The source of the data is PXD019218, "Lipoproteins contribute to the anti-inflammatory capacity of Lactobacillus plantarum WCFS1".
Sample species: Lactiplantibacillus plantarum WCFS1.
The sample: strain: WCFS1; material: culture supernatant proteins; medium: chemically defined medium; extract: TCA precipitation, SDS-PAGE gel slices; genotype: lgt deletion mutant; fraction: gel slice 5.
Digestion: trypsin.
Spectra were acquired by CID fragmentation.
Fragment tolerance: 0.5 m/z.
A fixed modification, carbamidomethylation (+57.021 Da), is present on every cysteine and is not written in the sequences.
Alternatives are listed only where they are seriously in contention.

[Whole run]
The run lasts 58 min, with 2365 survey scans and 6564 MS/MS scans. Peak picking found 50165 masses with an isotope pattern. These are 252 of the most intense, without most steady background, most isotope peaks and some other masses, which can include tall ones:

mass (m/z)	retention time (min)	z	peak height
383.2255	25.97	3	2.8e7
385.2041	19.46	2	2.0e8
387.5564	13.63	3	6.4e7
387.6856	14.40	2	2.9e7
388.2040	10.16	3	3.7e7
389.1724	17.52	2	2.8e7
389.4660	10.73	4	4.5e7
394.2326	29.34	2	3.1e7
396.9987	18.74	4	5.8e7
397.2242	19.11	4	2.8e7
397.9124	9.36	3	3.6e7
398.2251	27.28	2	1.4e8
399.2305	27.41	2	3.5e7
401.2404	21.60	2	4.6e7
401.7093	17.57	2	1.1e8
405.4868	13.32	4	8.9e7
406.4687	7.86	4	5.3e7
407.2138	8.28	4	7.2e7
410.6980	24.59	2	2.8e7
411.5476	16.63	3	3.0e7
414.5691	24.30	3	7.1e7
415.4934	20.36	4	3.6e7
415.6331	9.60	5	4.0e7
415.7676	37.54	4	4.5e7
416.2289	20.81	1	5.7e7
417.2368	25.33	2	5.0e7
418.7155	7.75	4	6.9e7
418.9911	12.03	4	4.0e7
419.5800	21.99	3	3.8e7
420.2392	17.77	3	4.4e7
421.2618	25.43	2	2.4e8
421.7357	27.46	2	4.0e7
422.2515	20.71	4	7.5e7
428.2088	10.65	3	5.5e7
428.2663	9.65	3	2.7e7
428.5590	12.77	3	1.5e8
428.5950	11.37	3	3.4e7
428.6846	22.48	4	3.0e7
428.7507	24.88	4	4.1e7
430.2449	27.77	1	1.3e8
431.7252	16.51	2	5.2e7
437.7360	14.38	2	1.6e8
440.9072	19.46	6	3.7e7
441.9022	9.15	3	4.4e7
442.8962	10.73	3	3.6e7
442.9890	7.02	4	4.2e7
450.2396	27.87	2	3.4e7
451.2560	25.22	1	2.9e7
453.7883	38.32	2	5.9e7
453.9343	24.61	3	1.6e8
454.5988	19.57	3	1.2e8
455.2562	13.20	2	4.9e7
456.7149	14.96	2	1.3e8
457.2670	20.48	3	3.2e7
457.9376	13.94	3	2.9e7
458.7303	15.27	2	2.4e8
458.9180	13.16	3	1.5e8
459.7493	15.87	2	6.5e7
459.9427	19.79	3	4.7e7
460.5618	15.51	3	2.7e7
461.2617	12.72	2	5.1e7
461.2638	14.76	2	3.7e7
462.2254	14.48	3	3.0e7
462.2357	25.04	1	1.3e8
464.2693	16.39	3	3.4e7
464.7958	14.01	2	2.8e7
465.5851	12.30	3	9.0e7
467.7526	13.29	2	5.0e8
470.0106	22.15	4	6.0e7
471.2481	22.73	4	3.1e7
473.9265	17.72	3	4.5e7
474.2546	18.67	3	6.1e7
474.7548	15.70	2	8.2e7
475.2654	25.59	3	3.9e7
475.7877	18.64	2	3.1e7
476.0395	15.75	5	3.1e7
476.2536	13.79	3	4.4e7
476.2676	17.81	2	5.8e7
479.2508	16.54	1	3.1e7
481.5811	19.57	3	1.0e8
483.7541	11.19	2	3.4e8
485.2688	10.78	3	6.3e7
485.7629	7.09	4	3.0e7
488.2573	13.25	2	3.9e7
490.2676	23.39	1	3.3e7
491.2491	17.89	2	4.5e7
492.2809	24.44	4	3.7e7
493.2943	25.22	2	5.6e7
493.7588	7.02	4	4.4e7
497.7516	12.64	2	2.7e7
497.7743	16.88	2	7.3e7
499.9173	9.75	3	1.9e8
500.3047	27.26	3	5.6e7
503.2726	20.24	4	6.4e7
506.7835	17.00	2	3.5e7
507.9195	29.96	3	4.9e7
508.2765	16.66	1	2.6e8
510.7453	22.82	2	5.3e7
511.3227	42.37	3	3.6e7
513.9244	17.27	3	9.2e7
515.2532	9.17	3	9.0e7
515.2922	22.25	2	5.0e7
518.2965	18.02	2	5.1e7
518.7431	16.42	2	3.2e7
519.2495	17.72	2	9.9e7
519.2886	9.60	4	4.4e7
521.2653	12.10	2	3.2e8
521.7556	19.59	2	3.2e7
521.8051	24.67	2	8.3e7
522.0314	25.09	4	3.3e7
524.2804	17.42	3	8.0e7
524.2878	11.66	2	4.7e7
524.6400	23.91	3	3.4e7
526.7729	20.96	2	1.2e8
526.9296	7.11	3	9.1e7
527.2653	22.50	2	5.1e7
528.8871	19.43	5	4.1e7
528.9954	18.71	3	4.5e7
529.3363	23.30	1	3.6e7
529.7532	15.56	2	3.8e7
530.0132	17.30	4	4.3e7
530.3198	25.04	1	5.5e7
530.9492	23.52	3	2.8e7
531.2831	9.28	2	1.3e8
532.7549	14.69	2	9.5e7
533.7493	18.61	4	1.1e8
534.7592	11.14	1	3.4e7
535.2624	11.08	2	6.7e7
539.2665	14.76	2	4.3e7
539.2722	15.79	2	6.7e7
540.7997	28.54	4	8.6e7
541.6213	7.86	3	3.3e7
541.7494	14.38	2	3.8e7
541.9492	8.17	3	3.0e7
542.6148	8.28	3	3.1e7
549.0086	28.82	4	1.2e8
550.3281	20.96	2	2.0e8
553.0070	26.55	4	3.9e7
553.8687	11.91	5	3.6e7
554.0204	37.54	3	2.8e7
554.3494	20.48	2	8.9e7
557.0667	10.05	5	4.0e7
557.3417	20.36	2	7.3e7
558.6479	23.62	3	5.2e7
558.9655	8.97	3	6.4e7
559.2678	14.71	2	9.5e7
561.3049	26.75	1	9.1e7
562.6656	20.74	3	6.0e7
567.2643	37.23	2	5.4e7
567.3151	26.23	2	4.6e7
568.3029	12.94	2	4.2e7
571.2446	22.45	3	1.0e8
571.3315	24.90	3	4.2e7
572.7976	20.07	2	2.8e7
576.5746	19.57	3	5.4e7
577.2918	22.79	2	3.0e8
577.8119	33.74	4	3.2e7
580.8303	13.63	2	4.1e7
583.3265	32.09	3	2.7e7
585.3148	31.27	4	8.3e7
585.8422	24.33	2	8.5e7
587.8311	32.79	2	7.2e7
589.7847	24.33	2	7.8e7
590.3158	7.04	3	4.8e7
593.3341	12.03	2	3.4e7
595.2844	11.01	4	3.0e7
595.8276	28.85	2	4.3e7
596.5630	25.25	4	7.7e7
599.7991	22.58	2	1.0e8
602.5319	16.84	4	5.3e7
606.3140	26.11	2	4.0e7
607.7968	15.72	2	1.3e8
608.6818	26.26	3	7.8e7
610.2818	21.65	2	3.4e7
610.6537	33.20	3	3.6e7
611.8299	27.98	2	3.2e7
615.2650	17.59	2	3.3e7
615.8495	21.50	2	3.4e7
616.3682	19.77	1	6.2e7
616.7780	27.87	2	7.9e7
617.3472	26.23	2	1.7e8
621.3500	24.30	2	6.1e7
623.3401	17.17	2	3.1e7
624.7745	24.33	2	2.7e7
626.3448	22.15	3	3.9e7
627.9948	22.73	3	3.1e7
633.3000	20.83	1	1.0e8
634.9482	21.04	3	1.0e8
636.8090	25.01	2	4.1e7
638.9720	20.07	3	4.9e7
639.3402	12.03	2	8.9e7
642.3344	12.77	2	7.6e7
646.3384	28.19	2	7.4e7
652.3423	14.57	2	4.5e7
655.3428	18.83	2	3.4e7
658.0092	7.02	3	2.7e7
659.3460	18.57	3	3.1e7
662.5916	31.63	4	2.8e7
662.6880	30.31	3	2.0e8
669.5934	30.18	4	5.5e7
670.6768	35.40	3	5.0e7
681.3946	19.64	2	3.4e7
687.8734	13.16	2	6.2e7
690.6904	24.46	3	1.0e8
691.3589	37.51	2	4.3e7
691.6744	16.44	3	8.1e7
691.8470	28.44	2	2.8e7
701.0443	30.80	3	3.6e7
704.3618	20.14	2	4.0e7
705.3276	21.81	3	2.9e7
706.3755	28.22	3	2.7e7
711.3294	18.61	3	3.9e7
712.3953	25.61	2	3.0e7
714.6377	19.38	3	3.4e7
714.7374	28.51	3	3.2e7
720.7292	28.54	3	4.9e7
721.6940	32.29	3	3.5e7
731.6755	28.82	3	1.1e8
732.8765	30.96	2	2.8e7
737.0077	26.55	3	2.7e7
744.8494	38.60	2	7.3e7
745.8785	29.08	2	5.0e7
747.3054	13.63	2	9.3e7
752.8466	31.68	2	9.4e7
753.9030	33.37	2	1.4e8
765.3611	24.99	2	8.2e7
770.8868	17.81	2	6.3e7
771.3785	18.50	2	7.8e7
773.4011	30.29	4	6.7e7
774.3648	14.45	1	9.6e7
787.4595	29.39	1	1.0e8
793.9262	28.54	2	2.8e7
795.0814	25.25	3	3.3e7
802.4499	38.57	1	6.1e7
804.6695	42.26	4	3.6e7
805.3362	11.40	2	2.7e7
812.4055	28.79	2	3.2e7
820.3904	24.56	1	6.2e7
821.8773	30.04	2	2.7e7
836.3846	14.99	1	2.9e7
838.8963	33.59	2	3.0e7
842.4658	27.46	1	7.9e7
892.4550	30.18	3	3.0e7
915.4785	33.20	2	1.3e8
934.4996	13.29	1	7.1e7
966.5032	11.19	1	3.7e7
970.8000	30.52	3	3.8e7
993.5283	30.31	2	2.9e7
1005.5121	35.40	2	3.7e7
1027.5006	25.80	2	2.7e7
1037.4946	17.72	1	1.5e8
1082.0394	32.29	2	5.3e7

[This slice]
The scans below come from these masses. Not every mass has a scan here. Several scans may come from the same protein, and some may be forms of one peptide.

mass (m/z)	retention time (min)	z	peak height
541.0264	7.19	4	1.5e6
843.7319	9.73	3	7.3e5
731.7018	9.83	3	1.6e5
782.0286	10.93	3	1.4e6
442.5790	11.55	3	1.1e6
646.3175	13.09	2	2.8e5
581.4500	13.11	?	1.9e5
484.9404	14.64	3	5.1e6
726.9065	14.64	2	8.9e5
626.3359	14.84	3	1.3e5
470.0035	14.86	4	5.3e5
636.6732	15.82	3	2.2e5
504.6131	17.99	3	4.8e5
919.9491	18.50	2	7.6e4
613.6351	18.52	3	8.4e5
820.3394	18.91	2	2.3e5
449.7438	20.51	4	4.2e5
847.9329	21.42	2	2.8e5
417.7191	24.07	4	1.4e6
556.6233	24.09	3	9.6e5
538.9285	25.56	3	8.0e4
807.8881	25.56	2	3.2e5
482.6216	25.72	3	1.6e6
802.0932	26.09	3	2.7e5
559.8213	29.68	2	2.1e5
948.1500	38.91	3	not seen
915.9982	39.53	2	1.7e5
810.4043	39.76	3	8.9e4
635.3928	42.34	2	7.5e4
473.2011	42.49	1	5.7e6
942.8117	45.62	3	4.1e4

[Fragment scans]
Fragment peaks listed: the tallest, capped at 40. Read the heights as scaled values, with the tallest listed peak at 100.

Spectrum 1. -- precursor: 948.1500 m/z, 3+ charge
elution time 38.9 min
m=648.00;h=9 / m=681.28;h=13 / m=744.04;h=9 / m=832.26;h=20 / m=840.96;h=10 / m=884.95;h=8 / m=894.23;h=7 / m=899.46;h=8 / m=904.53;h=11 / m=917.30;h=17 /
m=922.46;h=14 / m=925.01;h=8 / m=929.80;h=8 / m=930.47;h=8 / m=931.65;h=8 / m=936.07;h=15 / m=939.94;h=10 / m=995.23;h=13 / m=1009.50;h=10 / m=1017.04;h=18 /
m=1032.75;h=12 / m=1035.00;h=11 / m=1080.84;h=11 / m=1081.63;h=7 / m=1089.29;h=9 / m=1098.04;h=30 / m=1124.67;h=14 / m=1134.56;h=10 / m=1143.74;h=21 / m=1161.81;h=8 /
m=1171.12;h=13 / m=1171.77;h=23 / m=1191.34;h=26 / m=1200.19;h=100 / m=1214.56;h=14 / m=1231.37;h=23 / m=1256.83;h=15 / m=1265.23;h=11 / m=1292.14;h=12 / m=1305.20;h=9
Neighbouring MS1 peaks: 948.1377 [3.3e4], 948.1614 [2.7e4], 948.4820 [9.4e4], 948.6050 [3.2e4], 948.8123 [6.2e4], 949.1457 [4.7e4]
Peptide: TSAALGFNPDTSSLKTEITNLSNVM(+15.99)SK - 90%
Protein: ABC transporter, substrate binding protein,mannose-related oligosaccharides (lp_3642, F9ULJ0)
Ion assignments: 681.28 is y6+, 1009.50 is y9+ +TNL, 840.96 is y15++, 884.95 is y16++ +S, 1098.04 is y20++, 1171.77 is y21++ +F, 1200.19 is y22++ +G, 1256.83 is y23++ +L, 1292.14 is y24++ +A, 1305.20 is b25++, 1134.56 is a12+

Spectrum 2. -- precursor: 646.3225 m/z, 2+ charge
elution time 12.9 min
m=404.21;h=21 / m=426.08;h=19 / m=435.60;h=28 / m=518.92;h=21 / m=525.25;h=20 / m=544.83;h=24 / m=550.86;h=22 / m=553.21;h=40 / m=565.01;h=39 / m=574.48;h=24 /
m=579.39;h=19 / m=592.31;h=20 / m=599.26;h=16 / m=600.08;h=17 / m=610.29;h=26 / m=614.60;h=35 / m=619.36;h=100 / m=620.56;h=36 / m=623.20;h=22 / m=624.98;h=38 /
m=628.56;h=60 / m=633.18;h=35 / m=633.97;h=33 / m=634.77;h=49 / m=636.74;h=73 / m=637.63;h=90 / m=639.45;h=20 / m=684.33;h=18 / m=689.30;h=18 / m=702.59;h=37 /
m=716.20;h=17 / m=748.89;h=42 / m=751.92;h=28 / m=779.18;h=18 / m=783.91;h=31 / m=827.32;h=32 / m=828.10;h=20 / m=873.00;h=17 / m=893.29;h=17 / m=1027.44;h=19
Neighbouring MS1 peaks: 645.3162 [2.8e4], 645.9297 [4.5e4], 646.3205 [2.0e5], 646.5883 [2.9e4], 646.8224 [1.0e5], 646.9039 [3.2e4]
Peptide: ANVNNM(+15.99)VEGVTK - 55%; or something else - 45%
Protein: Large ribosomal subunit protein uL6 (rplF, Q88XX1), if the peptide is right
Ion assignments: 404.21 is y4+, 779.18 is y7+ +M(+15.99)VE, 893.29 is y8+ +N, 1027.44 is b10-NH3+, 637.63 is prec-H2O++

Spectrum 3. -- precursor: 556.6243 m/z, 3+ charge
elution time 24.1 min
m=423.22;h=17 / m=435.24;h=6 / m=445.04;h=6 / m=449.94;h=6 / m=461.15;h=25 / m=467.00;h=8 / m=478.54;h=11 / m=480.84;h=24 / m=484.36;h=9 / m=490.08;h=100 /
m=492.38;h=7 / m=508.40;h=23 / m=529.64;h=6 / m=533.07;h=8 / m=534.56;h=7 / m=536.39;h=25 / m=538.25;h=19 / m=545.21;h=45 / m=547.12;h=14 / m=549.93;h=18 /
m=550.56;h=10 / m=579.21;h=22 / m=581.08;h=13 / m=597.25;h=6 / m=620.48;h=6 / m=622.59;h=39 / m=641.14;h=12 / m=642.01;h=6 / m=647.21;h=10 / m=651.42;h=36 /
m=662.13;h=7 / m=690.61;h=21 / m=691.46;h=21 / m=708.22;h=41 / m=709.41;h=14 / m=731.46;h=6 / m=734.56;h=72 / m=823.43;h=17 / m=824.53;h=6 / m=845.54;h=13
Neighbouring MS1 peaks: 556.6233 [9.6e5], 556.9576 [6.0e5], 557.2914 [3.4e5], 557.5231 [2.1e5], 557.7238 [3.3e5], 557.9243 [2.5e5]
Peptide: SISHGDLLHEAYVAR - 99%
Protein: Cell surface hydrolase, DUF915 family,membrane-bound (lp_2737, F9URL1)
Ion assignments: 508.40 is y4+, 708.22 is y6+ +EA, 845.54 is y7+ +H, 423.22 is y7++, 622.59 is y11++, 461.15 is y12+++ +H, 734.56 is y13++ +S, 490.08 is y13+++, 597.25 is b6+, 823.43 is b8+ +LL, 480.84 is b9++ +H, 545.21 is b10++ +E, 581.08 is b11++ +A, 536.39 is y9++ or b10-H2O++, 579.21 is y5+ or b6-H2O+, 709.41 is y6+ M+1, 824.53 is b8+ M+1

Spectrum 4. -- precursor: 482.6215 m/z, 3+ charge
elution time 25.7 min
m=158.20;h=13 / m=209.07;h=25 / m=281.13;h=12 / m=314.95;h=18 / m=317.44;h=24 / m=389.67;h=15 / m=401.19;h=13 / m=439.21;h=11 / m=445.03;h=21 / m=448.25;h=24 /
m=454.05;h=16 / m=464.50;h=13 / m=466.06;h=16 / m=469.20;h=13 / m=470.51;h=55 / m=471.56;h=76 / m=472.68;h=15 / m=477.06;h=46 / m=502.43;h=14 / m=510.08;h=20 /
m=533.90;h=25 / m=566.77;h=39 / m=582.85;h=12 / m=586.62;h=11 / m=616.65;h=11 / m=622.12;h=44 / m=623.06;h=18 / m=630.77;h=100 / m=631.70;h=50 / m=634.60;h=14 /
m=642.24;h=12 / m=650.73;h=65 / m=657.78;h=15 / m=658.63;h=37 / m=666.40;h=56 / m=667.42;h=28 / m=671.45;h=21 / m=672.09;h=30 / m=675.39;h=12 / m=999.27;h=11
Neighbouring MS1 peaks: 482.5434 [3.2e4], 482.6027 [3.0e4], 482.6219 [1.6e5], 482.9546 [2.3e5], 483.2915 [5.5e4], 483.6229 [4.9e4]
Peptide: NAELLKKFNAGLK - 99%
Protein: Polar amino acid ABC transporter, substrate binding and permease protein (lp_0802, F9UM22)
Ion assignments: 317.44 is y3+ +GLK, 502.43 is y5+ +NA, 389.67 is y7++ +KF, 510.08 is y9++ +LK, 566.77 is y10++ +L, 630.77 is y11++ +E, 666.40 is y12++ +A, 314.95 is b3+ +NAE, 650.73 is b12++, 158.20 is a2+ or b3++, 477.06 is prec-H2O+++

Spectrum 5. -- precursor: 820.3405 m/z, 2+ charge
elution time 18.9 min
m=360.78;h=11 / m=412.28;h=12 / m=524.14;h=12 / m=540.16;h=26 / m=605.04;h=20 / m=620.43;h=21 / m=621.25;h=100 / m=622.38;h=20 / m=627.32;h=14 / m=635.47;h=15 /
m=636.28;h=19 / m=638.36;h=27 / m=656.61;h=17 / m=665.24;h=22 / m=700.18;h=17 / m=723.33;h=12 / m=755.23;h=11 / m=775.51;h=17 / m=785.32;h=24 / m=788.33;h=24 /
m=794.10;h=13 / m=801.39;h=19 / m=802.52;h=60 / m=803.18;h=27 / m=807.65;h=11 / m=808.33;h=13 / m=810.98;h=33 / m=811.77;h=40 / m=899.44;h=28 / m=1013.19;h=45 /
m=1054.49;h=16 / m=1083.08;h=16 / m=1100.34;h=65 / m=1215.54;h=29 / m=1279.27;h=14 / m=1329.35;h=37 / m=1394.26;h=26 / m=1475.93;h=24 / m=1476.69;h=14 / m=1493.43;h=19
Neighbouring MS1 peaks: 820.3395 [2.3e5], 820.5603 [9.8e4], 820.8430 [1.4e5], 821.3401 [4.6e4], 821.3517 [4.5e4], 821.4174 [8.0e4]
Peptide: YFNDSNNM(+15.99)YNDVK - 99%
Protein: Polar amino acid ABC transporter, substrate binding and permease protein (lp_0802, F9UM22)
Ion assignments: 638.36 is y5+, 785.32 is y6+ +M(+15.99), 899.44 is y7+ +N, 1013.19 is y8+ +N, 1100.34 is y9+ +S, 1215.54 is y10+ +D, 1329.35 is y11+ +N, 665.24 is y11++, 540.16 is b4+, 627.32 is b5+ +S, 1279.27 is b10+, 1394.26 is b11+ +D, 1493.43 is b12+ +V, 621.25 is y5-NH3+, 723.33 is b6-H2O+, 810.98 is prec-H2O++, 622.38 is y5-NH3+ M+1

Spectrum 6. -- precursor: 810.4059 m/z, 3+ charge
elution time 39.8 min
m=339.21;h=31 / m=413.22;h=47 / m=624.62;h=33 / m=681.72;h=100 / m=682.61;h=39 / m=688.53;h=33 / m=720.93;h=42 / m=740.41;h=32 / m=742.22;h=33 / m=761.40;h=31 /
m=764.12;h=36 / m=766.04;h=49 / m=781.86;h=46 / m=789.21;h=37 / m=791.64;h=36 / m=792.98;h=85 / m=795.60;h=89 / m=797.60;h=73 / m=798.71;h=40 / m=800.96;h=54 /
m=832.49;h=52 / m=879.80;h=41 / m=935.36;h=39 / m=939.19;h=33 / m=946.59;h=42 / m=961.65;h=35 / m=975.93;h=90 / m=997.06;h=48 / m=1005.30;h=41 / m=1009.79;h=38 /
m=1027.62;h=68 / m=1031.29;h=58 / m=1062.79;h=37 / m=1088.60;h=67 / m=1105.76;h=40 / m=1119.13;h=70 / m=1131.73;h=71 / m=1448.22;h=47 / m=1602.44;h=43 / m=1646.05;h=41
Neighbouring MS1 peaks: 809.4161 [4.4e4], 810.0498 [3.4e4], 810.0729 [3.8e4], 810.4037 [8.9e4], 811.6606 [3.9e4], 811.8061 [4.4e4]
Peptide: no peptide assigned

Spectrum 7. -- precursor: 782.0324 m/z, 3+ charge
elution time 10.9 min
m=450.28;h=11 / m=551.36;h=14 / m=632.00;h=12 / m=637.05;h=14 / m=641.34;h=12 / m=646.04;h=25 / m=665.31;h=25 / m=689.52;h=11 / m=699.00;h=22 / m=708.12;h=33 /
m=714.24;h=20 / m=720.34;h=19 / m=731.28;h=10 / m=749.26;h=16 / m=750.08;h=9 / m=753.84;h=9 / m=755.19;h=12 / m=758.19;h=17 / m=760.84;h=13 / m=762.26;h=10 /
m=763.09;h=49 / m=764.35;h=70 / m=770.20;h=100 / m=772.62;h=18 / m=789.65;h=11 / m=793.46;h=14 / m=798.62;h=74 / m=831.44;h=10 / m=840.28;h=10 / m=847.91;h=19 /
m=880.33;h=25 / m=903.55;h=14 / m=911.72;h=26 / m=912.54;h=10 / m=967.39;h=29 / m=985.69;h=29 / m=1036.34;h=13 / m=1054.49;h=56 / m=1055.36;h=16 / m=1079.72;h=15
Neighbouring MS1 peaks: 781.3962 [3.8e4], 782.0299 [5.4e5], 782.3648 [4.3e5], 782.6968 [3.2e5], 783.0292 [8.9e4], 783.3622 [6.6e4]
Peptide: ADSTM(+15.99)QVAGADKVSSSQNTSTSR - 99%
Protein: DNA-entry nuclease (endA, F9URZ6)
Ion assignments: 450.28 is y4+, 551.36 is y5+ +T, 665.31 is y6+ +N, 793.46 is y7+ +Q, 880.33 is y8+ +S, 967.39 is y9+ +S, 1054.49 is y10+ +S, 641.34 is y12++ +KV, 699.00 is y13++ +D, 763.09 is y15++ +GA, 798.62 is y16++ +A, 847.91 is y17++ +V, 985.69 is y19++ +M(+15.99)Q, 1079.72 is y21++ +ST, 720.34 is y21+++, 749.26 is b7+, 646.04 is b13++, 689.52 is b14++ +S, 840.28 is b17++ +SSQ, 731.28 is b7-H2O+, 831.44 is b17-H2O++, 750.08 is b7+ M+1, 1055.36 is y10+ M+1

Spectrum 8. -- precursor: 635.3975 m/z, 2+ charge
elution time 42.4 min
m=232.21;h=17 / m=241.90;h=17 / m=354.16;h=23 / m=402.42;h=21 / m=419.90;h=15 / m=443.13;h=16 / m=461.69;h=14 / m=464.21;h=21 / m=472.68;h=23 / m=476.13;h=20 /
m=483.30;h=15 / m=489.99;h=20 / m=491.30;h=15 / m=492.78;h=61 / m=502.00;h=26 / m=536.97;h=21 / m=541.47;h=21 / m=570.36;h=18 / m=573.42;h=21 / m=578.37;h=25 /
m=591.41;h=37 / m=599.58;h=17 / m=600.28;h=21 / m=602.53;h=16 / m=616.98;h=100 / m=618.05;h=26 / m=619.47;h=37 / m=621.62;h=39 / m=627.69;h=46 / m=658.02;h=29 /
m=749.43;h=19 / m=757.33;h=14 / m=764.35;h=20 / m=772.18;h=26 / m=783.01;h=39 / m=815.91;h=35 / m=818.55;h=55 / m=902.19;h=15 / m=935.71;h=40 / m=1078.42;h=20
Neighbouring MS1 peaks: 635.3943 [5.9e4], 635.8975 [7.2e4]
Peptide: none found

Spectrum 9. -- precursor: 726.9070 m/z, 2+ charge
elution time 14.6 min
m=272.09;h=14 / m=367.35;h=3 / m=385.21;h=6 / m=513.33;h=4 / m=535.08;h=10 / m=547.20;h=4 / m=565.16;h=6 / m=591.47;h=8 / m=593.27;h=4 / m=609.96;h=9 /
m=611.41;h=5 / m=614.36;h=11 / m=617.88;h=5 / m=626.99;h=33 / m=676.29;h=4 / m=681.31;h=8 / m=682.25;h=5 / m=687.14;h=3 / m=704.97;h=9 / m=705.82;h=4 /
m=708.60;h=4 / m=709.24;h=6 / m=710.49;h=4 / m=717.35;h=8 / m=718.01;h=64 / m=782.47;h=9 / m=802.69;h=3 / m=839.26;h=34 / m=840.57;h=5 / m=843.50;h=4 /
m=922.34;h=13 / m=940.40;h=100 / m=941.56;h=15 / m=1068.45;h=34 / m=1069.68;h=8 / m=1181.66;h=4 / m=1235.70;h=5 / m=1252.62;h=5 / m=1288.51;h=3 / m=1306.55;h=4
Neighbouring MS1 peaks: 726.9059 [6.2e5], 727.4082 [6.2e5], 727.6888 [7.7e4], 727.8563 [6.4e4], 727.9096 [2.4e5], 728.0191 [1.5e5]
Peptide: TVALKTGTAGATYAK - 99%
Protein: Polar amino acid ABC transporter, substrate binding and permease protein (lp_0802, F9UM22)
Ion assignments: 681.31 is y7+, 782.47 is y8+ +T, 839.26 is y9+ +G, 940.40 is y10+ +T, 1068.45 is y11+ +K, 1181.66 is y12+ +L, 591.47 is y12++, 1252.62 is y13+ +A, 626.99 is y13++, 676.29 is y14++ +V, 272.09 is b3+ +TVA, 385.21 is b4+ +L, 513.33 is b5+ +K, 614.36 is b6+ +T, 843.50 is b9+ +GTA, 1306.55 is b14+, 593.27 is y6-NH3+, 922.34 is y10-H2O+, 617.88 is y13-H2O++, 1288.51 is b14-H2O+, 535.08 is y11++ or y5-H2O+, 718.01 is prec-H2O++, 941.56 is y10+ M+1

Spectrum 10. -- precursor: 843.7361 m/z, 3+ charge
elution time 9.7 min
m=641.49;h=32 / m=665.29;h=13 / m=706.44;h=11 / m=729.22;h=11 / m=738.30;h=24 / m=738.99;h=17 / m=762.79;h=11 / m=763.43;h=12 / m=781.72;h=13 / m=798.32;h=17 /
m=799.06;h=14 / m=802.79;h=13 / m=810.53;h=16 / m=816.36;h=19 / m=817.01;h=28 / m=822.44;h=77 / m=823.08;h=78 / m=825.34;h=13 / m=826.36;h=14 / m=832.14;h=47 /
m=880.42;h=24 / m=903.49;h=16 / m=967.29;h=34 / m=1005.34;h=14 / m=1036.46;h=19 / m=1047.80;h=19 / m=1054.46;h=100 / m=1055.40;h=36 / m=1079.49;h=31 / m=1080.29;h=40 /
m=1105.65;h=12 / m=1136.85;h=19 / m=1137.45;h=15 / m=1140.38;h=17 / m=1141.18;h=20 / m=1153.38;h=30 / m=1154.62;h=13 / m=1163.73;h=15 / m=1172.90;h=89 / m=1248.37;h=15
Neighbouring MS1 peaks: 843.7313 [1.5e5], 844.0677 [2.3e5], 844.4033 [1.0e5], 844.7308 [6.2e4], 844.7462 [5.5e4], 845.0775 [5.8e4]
Compared with scan 7, the neutral mass is about 185.11 Da heavier. Shared peaks include scan 7's y6+, y8+, y9+, y10+, y12++, y15++, y16++ and y21++. Moved by the same mass, divided by the ion's charge: scan 7's b13++ to 738.30 (b15++ here), b14++ to 781.72 (b16++ here).
Peptide: GKADSTM(+15.99)QVAGADKVSSSQNTSTSR - 99%
Protein: DNA-entry nuclease (endA, F9URZ6)
Ion assignments: 665.29 is y6+, 880.42 is y8+ +SQ, 967.29 is y9+ +S, 1054.46 is y10+ +S, 1153.38 is y11+ +V, 641.49 is y12++ +K, 762.79 is y15++ +GAD, 798.32 is y16++ +A, 1079.49 is y21++, 1136.85 is y22++ +D, 1172.90 is y23++ +A, 1005.34 is b10+, 1248.37 is b13+ +GAD, 738.30 is b15++ +KV, 781.72 is b16++ +S, 825.34 is b17++ +S, 816.36 is b17-H2O++, 1036.46 is y20++ or y10-H2O+, 1055.40 is y10+ M+1

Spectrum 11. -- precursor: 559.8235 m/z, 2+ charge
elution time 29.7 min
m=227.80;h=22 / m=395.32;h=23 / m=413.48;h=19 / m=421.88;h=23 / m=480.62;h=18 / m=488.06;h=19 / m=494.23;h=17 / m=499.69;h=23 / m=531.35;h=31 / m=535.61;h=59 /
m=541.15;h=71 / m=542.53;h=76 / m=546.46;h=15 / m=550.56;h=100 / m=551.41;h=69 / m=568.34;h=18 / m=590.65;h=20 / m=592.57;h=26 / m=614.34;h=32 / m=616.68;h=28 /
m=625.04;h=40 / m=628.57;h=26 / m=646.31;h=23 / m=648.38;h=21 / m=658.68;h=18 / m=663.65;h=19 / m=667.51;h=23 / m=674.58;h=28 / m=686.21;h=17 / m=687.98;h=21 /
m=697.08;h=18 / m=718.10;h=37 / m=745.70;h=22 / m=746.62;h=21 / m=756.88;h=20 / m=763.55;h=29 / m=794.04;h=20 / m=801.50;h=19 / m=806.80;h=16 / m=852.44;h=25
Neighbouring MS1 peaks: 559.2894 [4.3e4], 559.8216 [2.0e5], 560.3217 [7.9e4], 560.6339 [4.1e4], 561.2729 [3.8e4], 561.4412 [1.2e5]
Peptide: NLQLVGVGYR - 95%
Protein: Large ribosomal subunit protein uL6 (rplF, Q88XX1)
Ion assignments: 395.32 is y3+ +GYR, 494.23 is y4+ +V, 763.55 is y7+ +LVG, 568.34 is b5+

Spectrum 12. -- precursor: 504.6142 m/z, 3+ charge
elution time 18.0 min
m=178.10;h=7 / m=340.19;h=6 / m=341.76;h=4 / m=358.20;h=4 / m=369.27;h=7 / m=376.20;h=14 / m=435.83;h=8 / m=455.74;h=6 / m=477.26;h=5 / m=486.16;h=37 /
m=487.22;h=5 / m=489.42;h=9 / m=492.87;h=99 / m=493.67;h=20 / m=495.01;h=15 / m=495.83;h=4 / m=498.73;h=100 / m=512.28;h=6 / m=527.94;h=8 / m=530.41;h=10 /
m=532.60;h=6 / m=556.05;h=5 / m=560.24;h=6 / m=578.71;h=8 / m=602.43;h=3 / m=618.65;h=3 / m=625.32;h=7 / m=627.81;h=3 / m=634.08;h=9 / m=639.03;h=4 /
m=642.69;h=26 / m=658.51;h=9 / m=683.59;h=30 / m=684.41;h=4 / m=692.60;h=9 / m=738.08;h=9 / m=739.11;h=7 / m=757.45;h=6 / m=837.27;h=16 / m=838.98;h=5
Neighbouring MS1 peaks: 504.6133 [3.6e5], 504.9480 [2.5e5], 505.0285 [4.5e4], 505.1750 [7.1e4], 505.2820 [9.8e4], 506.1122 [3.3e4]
Peptide: QVERELVKYGYK - 95%
Protein: DNA-entry nuclease (endA, F9URZ6)
Ion assignments: 530.41 is y4+, 658.51 is y5+ +K, 757.45 is y6+ +V, 435.83 is y7++ +L, 578.71 is y9++ +RE, 692.60 is y11++ +VE, 512.28 is y4-H2O+, 634.08 is y10-H2O++, 340.19 is b3-NH3+, 625.32 is b5-NH3+, 642.69 is y10++ or b5+, 683.59 is b11++ or y11-H2O++, 498.73 is prec-H2O+++

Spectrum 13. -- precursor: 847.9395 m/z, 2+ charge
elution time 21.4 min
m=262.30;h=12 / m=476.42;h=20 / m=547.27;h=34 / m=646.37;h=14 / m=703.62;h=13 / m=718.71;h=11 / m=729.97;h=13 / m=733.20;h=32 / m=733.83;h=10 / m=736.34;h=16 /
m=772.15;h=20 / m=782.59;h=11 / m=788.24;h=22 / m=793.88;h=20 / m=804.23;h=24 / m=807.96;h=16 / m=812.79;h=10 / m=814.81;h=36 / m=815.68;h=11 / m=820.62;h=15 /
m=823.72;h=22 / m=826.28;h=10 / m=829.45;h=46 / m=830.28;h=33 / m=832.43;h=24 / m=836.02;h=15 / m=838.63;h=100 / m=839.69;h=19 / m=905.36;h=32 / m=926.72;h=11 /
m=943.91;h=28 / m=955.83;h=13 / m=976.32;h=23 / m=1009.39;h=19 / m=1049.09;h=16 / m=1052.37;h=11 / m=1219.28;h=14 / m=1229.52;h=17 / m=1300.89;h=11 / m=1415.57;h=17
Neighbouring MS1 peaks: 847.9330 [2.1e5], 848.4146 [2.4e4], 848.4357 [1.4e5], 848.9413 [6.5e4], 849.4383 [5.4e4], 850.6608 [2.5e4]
Peptide: TATTTDQATASVATLSR - 99%
Protein: Cell surface protein, LPXTG-motif cell wall anchor (lp_0197, F9UT05)
Ion assignments: 547.27 is y5+, 646.37 is y6+ +V, 733.20 is y7+ +S, 804.23 is y8+ +A, 905.36 is y9+ +T, 976.32 is y10+ +A, 1049.09 is b11+, 772.15 is b8-H2O+, 1415.57 is b15-H2O+, 1219.28 is b13+ or y12+, 838.63 is prec-H2O++

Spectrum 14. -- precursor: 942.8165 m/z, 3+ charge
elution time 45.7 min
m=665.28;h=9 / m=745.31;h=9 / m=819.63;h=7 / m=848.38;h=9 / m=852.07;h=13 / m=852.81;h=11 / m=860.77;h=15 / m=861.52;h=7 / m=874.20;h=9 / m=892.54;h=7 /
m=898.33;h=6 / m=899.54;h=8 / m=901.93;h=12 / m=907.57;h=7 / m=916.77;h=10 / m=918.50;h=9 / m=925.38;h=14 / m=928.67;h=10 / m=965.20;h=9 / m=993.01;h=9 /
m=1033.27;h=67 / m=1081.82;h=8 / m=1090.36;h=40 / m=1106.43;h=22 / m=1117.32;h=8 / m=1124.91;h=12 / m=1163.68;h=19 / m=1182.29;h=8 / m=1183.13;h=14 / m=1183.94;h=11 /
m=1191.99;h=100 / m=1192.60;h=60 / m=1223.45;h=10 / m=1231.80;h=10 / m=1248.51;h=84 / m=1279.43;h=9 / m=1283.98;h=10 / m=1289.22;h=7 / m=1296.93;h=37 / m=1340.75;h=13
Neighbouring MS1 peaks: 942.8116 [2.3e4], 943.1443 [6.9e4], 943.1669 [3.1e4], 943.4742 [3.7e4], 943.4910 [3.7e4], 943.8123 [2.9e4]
Compared with scan 1, this peptide measures about 16.00 Da lighter. Moved by the same mass, divided by the ion's charge: scan 1's b25++ to 1296.93, y6+ to 665.28, y20++ to 1090.36, y21++ to 1163.68, y22++ to 1191.99.
Peptide: TSAALGFNPDTSSLKTEITNLSNVMSK - 99%
Protein: ABC transporter, substrate binding protein,mannose-related oligosaccharides (lp_3642, F9ULJ0)
Ion assignments: 665.28 is y6+, 892.54 is y8+ +NL, 1106.43 is y10+ +IT, 1033.27 is y19++, 1090.36 is y20++ +N, 1163.68 is y21++ +F, 1191.99 is y22++ +G, 1248.51 is y23++ +L, 1283.98 is y24++ +A, 1182.29 is b23++, 1231.80 is b24++ +V, 1296.93 is b25++ +M, 1340.75 is b26++ +S, 745.31 is b8-NH3+, 852.07 is b17-H2O++

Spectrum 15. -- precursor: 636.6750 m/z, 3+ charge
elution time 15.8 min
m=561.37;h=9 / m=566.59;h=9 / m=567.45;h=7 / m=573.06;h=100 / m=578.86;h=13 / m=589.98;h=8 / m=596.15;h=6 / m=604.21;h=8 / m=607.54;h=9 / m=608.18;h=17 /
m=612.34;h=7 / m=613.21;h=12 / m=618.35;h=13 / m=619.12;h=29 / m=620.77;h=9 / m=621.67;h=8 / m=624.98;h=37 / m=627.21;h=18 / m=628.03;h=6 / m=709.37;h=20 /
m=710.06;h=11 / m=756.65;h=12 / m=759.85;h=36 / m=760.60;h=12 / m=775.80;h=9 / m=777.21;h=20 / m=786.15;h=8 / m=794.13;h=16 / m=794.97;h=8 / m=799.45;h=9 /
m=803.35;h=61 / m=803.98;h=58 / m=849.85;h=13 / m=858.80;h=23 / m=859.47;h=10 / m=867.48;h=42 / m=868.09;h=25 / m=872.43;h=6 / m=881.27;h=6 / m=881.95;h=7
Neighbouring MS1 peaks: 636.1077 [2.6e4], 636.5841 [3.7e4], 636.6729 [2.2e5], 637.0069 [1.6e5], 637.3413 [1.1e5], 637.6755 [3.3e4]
Peptide: SSQSTTTSKQVERELVK - 99%
Protein: DNA-entry nuclease (endA, F9URZ6)
Ion assignments: 709.37 is y12++, 759.85 is y13++ +T, 803.35 is y14++ +S, 867.48 is y15++ +Q

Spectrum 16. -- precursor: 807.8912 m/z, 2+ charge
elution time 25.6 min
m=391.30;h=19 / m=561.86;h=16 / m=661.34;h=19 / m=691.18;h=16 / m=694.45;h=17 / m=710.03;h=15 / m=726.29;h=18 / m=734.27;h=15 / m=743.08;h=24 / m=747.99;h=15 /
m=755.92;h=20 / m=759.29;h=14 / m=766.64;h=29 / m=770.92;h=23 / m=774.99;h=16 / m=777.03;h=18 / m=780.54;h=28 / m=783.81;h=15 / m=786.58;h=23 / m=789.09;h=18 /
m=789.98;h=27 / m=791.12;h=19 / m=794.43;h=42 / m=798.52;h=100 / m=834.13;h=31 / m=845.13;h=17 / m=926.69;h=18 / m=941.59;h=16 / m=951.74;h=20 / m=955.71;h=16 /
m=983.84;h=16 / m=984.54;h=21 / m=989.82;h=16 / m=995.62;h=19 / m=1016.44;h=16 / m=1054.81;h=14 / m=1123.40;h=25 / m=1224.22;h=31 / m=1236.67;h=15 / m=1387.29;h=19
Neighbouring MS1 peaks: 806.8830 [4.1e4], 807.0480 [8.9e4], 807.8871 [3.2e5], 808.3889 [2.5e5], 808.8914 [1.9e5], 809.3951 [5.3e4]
Peptide: NLYTQDSTTEAMIK - 90%
Protein: ABC transporter, substrate binding protein,mannose-related oligosaccharides (lp_3642, F9ULJ0)
Ion assignments: 1123.40 is y10+, 1224.22 is y11+ +T, 1387.29 is y12+ +Y, 694.45 is y12++, 391.30 is y3+ or b3+, 798.52 is prec-H2O++

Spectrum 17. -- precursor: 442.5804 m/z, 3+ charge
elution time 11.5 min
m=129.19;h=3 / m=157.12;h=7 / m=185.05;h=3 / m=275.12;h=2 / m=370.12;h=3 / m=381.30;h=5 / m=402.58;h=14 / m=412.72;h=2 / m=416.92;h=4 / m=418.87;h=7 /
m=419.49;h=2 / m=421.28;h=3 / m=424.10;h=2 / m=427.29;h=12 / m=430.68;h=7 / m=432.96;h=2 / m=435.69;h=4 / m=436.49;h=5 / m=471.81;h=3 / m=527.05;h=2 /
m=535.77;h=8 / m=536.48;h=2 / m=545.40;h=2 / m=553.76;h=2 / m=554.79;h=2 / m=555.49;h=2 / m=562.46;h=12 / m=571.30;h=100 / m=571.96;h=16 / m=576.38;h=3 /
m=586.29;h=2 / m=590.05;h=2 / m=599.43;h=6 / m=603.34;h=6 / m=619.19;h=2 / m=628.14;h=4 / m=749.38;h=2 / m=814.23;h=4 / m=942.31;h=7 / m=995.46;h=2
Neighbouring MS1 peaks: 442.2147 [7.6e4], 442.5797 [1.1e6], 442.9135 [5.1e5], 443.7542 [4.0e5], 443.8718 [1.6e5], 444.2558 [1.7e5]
Peptide: AIAKKENFNYK - 99%
Protein: Polar amino acid ABC transporter, substrate binding and permease protein (lp_0802, F9UM22)
Ion assignments: 424.10 is y3+ +NYK, 814.23 is y6+ +ENF, 942.31 is y7+ +K, 471.81 is y7++, 535.77 is y8++ +K, 381.30 is y9+++ +A, 185.05 is b2+ +AI, 562.46 is y9-H2O++, 157.12 is a2+, 571.30 is y4+ or y9++

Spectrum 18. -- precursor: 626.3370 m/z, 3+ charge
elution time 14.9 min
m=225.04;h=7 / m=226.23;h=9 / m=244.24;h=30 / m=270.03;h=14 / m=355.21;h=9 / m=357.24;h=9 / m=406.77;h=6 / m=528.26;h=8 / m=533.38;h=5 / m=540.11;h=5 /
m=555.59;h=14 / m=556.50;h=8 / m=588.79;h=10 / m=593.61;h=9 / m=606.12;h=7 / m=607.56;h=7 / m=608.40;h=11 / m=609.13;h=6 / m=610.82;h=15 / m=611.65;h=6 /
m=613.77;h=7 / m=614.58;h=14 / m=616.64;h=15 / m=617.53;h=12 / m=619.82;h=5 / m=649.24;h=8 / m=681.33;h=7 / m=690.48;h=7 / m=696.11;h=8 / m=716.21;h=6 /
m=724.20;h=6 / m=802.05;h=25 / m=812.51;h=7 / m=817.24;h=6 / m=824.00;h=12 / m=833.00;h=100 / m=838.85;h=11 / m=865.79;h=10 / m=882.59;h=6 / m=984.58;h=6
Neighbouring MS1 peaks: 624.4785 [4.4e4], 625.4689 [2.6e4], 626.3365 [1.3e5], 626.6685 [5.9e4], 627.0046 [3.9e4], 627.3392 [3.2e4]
Peptide: IVSKQHEAGDYGFAVKK - 99%
Protein: Polar amino acid ABC transporter, substrate binding and permease protein (lp_0802, F9UM22)
Ion assignments: 649.24 is y6+, 812.51 is y7+ +Y, 406.77 is y7++, 984.58 is y9+ +GD, 833.00 is y15++, 882.59 is y16++ +V, 588.79 is y16+++, 533.38 is b10++, 614.58 is b11++ +Y, 802.05 is b15++, 865.79 is b16++ +K, 357.24 is y3-NH3+, 824.00 is y15-H2O++

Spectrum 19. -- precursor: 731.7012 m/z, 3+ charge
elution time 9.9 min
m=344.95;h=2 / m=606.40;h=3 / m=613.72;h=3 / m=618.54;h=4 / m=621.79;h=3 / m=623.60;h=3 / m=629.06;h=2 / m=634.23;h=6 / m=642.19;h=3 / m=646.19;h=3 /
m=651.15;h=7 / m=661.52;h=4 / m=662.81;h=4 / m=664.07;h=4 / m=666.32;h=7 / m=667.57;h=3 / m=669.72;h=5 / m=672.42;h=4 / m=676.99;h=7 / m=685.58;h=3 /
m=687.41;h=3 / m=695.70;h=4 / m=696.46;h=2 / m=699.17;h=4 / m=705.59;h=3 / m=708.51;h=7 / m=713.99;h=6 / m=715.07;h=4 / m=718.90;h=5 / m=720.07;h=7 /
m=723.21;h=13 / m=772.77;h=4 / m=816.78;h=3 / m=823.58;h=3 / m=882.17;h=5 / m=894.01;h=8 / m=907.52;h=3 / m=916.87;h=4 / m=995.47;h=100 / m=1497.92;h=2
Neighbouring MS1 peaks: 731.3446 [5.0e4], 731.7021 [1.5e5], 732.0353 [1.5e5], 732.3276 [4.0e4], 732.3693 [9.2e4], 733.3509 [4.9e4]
Peptide: not identified

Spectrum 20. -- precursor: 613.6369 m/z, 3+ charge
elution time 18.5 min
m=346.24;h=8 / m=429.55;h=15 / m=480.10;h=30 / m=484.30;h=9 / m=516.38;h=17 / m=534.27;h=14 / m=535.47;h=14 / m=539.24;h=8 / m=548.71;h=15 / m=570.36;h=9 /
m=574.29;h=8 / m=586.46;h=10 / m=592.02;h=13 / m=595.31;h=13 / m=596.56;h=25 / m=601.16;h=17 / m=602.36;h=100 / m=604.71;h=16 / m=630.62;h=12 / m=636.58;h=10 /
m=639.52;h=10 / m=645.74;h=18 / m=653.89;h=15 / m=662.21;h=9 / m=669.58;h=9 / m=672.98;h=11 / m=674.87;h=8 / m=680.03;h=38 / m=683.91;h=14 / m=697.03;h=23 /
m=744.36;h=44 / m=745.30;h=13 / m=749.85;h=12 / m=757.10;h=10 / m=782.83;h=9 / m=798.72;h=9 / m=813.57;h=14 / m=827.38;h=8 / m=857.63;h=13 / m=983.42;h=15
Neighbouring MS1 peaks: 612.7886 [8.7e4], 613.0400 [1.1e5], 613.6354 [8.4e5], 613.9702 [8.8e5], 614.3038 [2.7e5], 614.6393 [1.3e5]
Peptide: SKDGYTDSQLNNAVAGAK - 90%
Protein: Extracellular protein, DUF1002 family (lp_3411, F9UU90)
Ion assignments: 346.24 is y4+, 516.38 is y6+ +AV, 630.62 is y7+ +N, 744.36 is y8+ +N, 857.63 is y9+ +L, 429.55 is y9++, 548.71 is b10++, 782.83 is b15++, 534.27 is b5-NH3+, 596.56 is b11-H2O++, 745.30 is y8+ M+1

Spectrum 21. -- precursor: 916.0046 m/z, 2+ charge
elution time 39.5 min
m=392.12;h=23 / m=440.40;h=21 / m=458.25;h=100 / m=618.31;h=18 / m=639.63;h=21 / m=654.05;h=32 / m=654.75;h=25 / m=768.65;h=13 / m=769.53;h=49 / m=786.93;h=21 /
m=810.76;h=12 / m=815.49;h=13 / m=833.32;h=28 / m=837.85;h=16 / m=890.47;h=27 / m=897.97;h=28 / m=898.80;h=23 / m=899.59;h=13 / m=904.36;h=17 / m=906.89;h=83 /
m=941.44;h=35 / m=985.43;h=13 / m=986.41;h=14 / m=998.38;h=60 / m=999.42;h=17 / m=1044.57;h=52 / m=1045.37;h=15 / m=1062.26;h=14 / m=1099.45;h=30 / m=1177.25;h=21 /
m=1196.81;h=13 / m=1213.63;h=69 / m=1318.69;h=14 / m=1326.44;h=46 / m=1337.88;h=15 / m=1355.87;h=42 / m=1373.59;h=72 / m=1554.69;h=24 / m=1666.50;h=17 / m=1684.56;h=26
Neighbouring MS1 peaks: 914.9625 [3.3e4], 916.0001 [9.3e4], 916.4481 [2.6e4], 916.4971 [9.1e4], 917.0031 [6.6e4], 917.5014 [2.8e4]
Peptide: YLDILNTGTADPVPTIK - 99%
Protein: ABC transporter, substrate binding protein,mannose-related oligosaccharides (lp_3642, F9ULJ0)
Ion assignments: 458.25 is y4+, 654.05 is y6+ +PV, 769.53 is y7+ +D, 941.44 is y9+ +TA, 998.38 is y10+ +G, 1099.45 is y11+ +T, 1213.63 is y12+ +N, 1326.44 is y13+ +L, 1554.69 is y15+ +DI, 392.12 is b3+ +YLD, 618.31 is b5+ +IL, 833.32 is b7+ +NT, 890.47 is b8+ +G, 1062.26 is b10+ +TA, 1177.25 is b11+ +D, 1373.59 is b13+ +PV, 1684.56 is b16+ +PTI, 815.49 is b7-H2O+, 1044.57 is b10-H2O+, 906.89 is prec-H2O++, 999.42 is y10+ M+1

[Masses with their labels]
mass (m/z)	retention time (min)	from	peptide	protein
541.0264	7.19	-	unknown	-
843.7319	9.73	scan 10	GKADSTM(+15.99)QVAGADKVSSSQNTSTSR	endA
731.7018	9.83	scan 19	unknown	-
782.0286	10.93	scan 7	ADSTM(+15.99)QVAGADKVSSSQNTSTSR	endA
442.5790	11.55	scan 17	AIAKKENFNYK	Polar amino acid ABC transporter, substrate binding and permease protein (F9UM22)
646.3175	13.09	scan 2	ANVNNM(+15.99)VEGVTK (uncertain)	rplF, if the peptide is right
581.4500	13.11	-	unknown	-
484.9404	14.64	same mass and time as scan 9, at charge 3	TVALKTGTAGATYAK	Polar amino acid ABC transporter, substrate binding and permease protein (F9UM22)
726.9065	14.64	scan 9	TVALKTGTAGATYAK	Polar amino acid ABC transporter, substrate binding and permease protein (F9UM22)
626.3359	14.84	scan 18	IVSKQHEAGDYGFAVKK	Polar amino acid ABC transporter, substrate binding and permease protein (F9UM22)
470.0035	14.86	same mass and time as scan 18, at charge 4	IVSKQHEAGDYGFAVKK	Polar amino acid ABC transporter, substrate binding and permease protein (F9UM22)
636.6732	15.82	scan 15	SSQSTTTSKQVERELVK	endA
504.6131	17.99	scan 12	QVERELVKYGYK	endA
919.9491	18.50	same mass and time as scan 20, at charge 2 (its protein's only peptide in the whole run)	SKDGYTDSQLNNAVAGAK	Extracellular protein, DUF1002 family (F9UU90) (rests on one peptide)
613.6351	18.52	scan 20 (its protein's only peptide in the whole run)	SKDGYTDSQLNNAVAGAK	Extracellular protein, DUF1002 family (F9UU90) (rests on one peptide)
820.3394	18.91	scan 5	YFNDSNNM(+15.99)YNDVK	Polar amino acid ABC transporter, substrate binding and permease protein (F9UM22)
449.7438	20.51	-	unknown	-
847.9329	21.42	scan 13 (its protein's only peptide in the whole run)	TATTTDQATASVATLSR	Cell surface protein, LPXTG-motif cell wall anchor (F9UT05) (rests on one peptide)
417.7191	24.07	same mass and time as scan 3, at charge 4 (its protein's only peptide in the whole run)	SISHGDLLHEAYVAR	Cell surface hydrolase, DUF915 family,membrane-bound (F9URL1) (rests on one peptide)
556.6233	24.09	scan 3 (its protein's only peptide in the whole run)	SISHGDLLHEAYVAR	Cell surface hydrolase, DUF915 family,membrane-bound (F9URL1) (rests on one peptide)
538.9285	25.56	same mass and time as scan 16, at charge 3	NLYTQDSTTEAMIK	ABC transporter, substrate binding protein,mannose-related oligosaccharides (F9ULJ0)
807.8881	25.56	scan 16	NLYTQDSTTEAMIK	ABC transporter, substrate binding protein,mannose-related oligosaccharides (F9ULJ0)
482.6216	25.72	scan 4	NAELLKKFNAGLK	Polar amino acid ABC transporter, substrate binding and permease protein (F9UM22)
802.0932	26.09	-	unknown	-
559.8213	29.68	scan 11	NLQLVGVGYR	rplF
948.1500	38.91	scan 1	TSAALGFNPDTSSLKTEITNLSNVM(+15.99)SK	ABC transporter, substrate binding protein,mannose-related oligosaccharides (F9ULJ0)
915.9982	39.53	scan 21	YLDILNTGTADPVPTIK	ABC transporter, substrate binding protein,mannose-related oligosaccharides (F9ULJ0)
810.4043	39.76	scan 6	unknown	-
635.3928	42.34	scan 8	unknown	-
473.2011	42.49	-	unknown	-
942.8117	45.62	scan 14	TSAALGFNPDTSSLKTEITNLSNVMSK	ABC transporter, substrate binding protein,mannose-related oligosaccharides (F9ULJ0)

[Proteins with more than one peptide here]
- Scans 1, 14, 16 and 21: 3 peptides of ABC transporter, substrate binding protein,mannose-related oligosaccharides (lp_3642, F9ULJ0). These scans cover residues 394-407 and 418-461 of its 490 residues.
- Scans 4, 5, 9, 17 and 18: 5 peptides of Polar amino acid ABC transporter, substrate binding and permease protein (lp_0802, F9UM22). These scans cover residues 60-70, 136-150, 162-174, 200-216 and 219-231 of its 478 residues.
- Scans 7, 10, 12 and 15: 4 peptides of DNA-entry nuclease (endA, F9URZ6). These scans cover residues 262-307 of its 314 residues.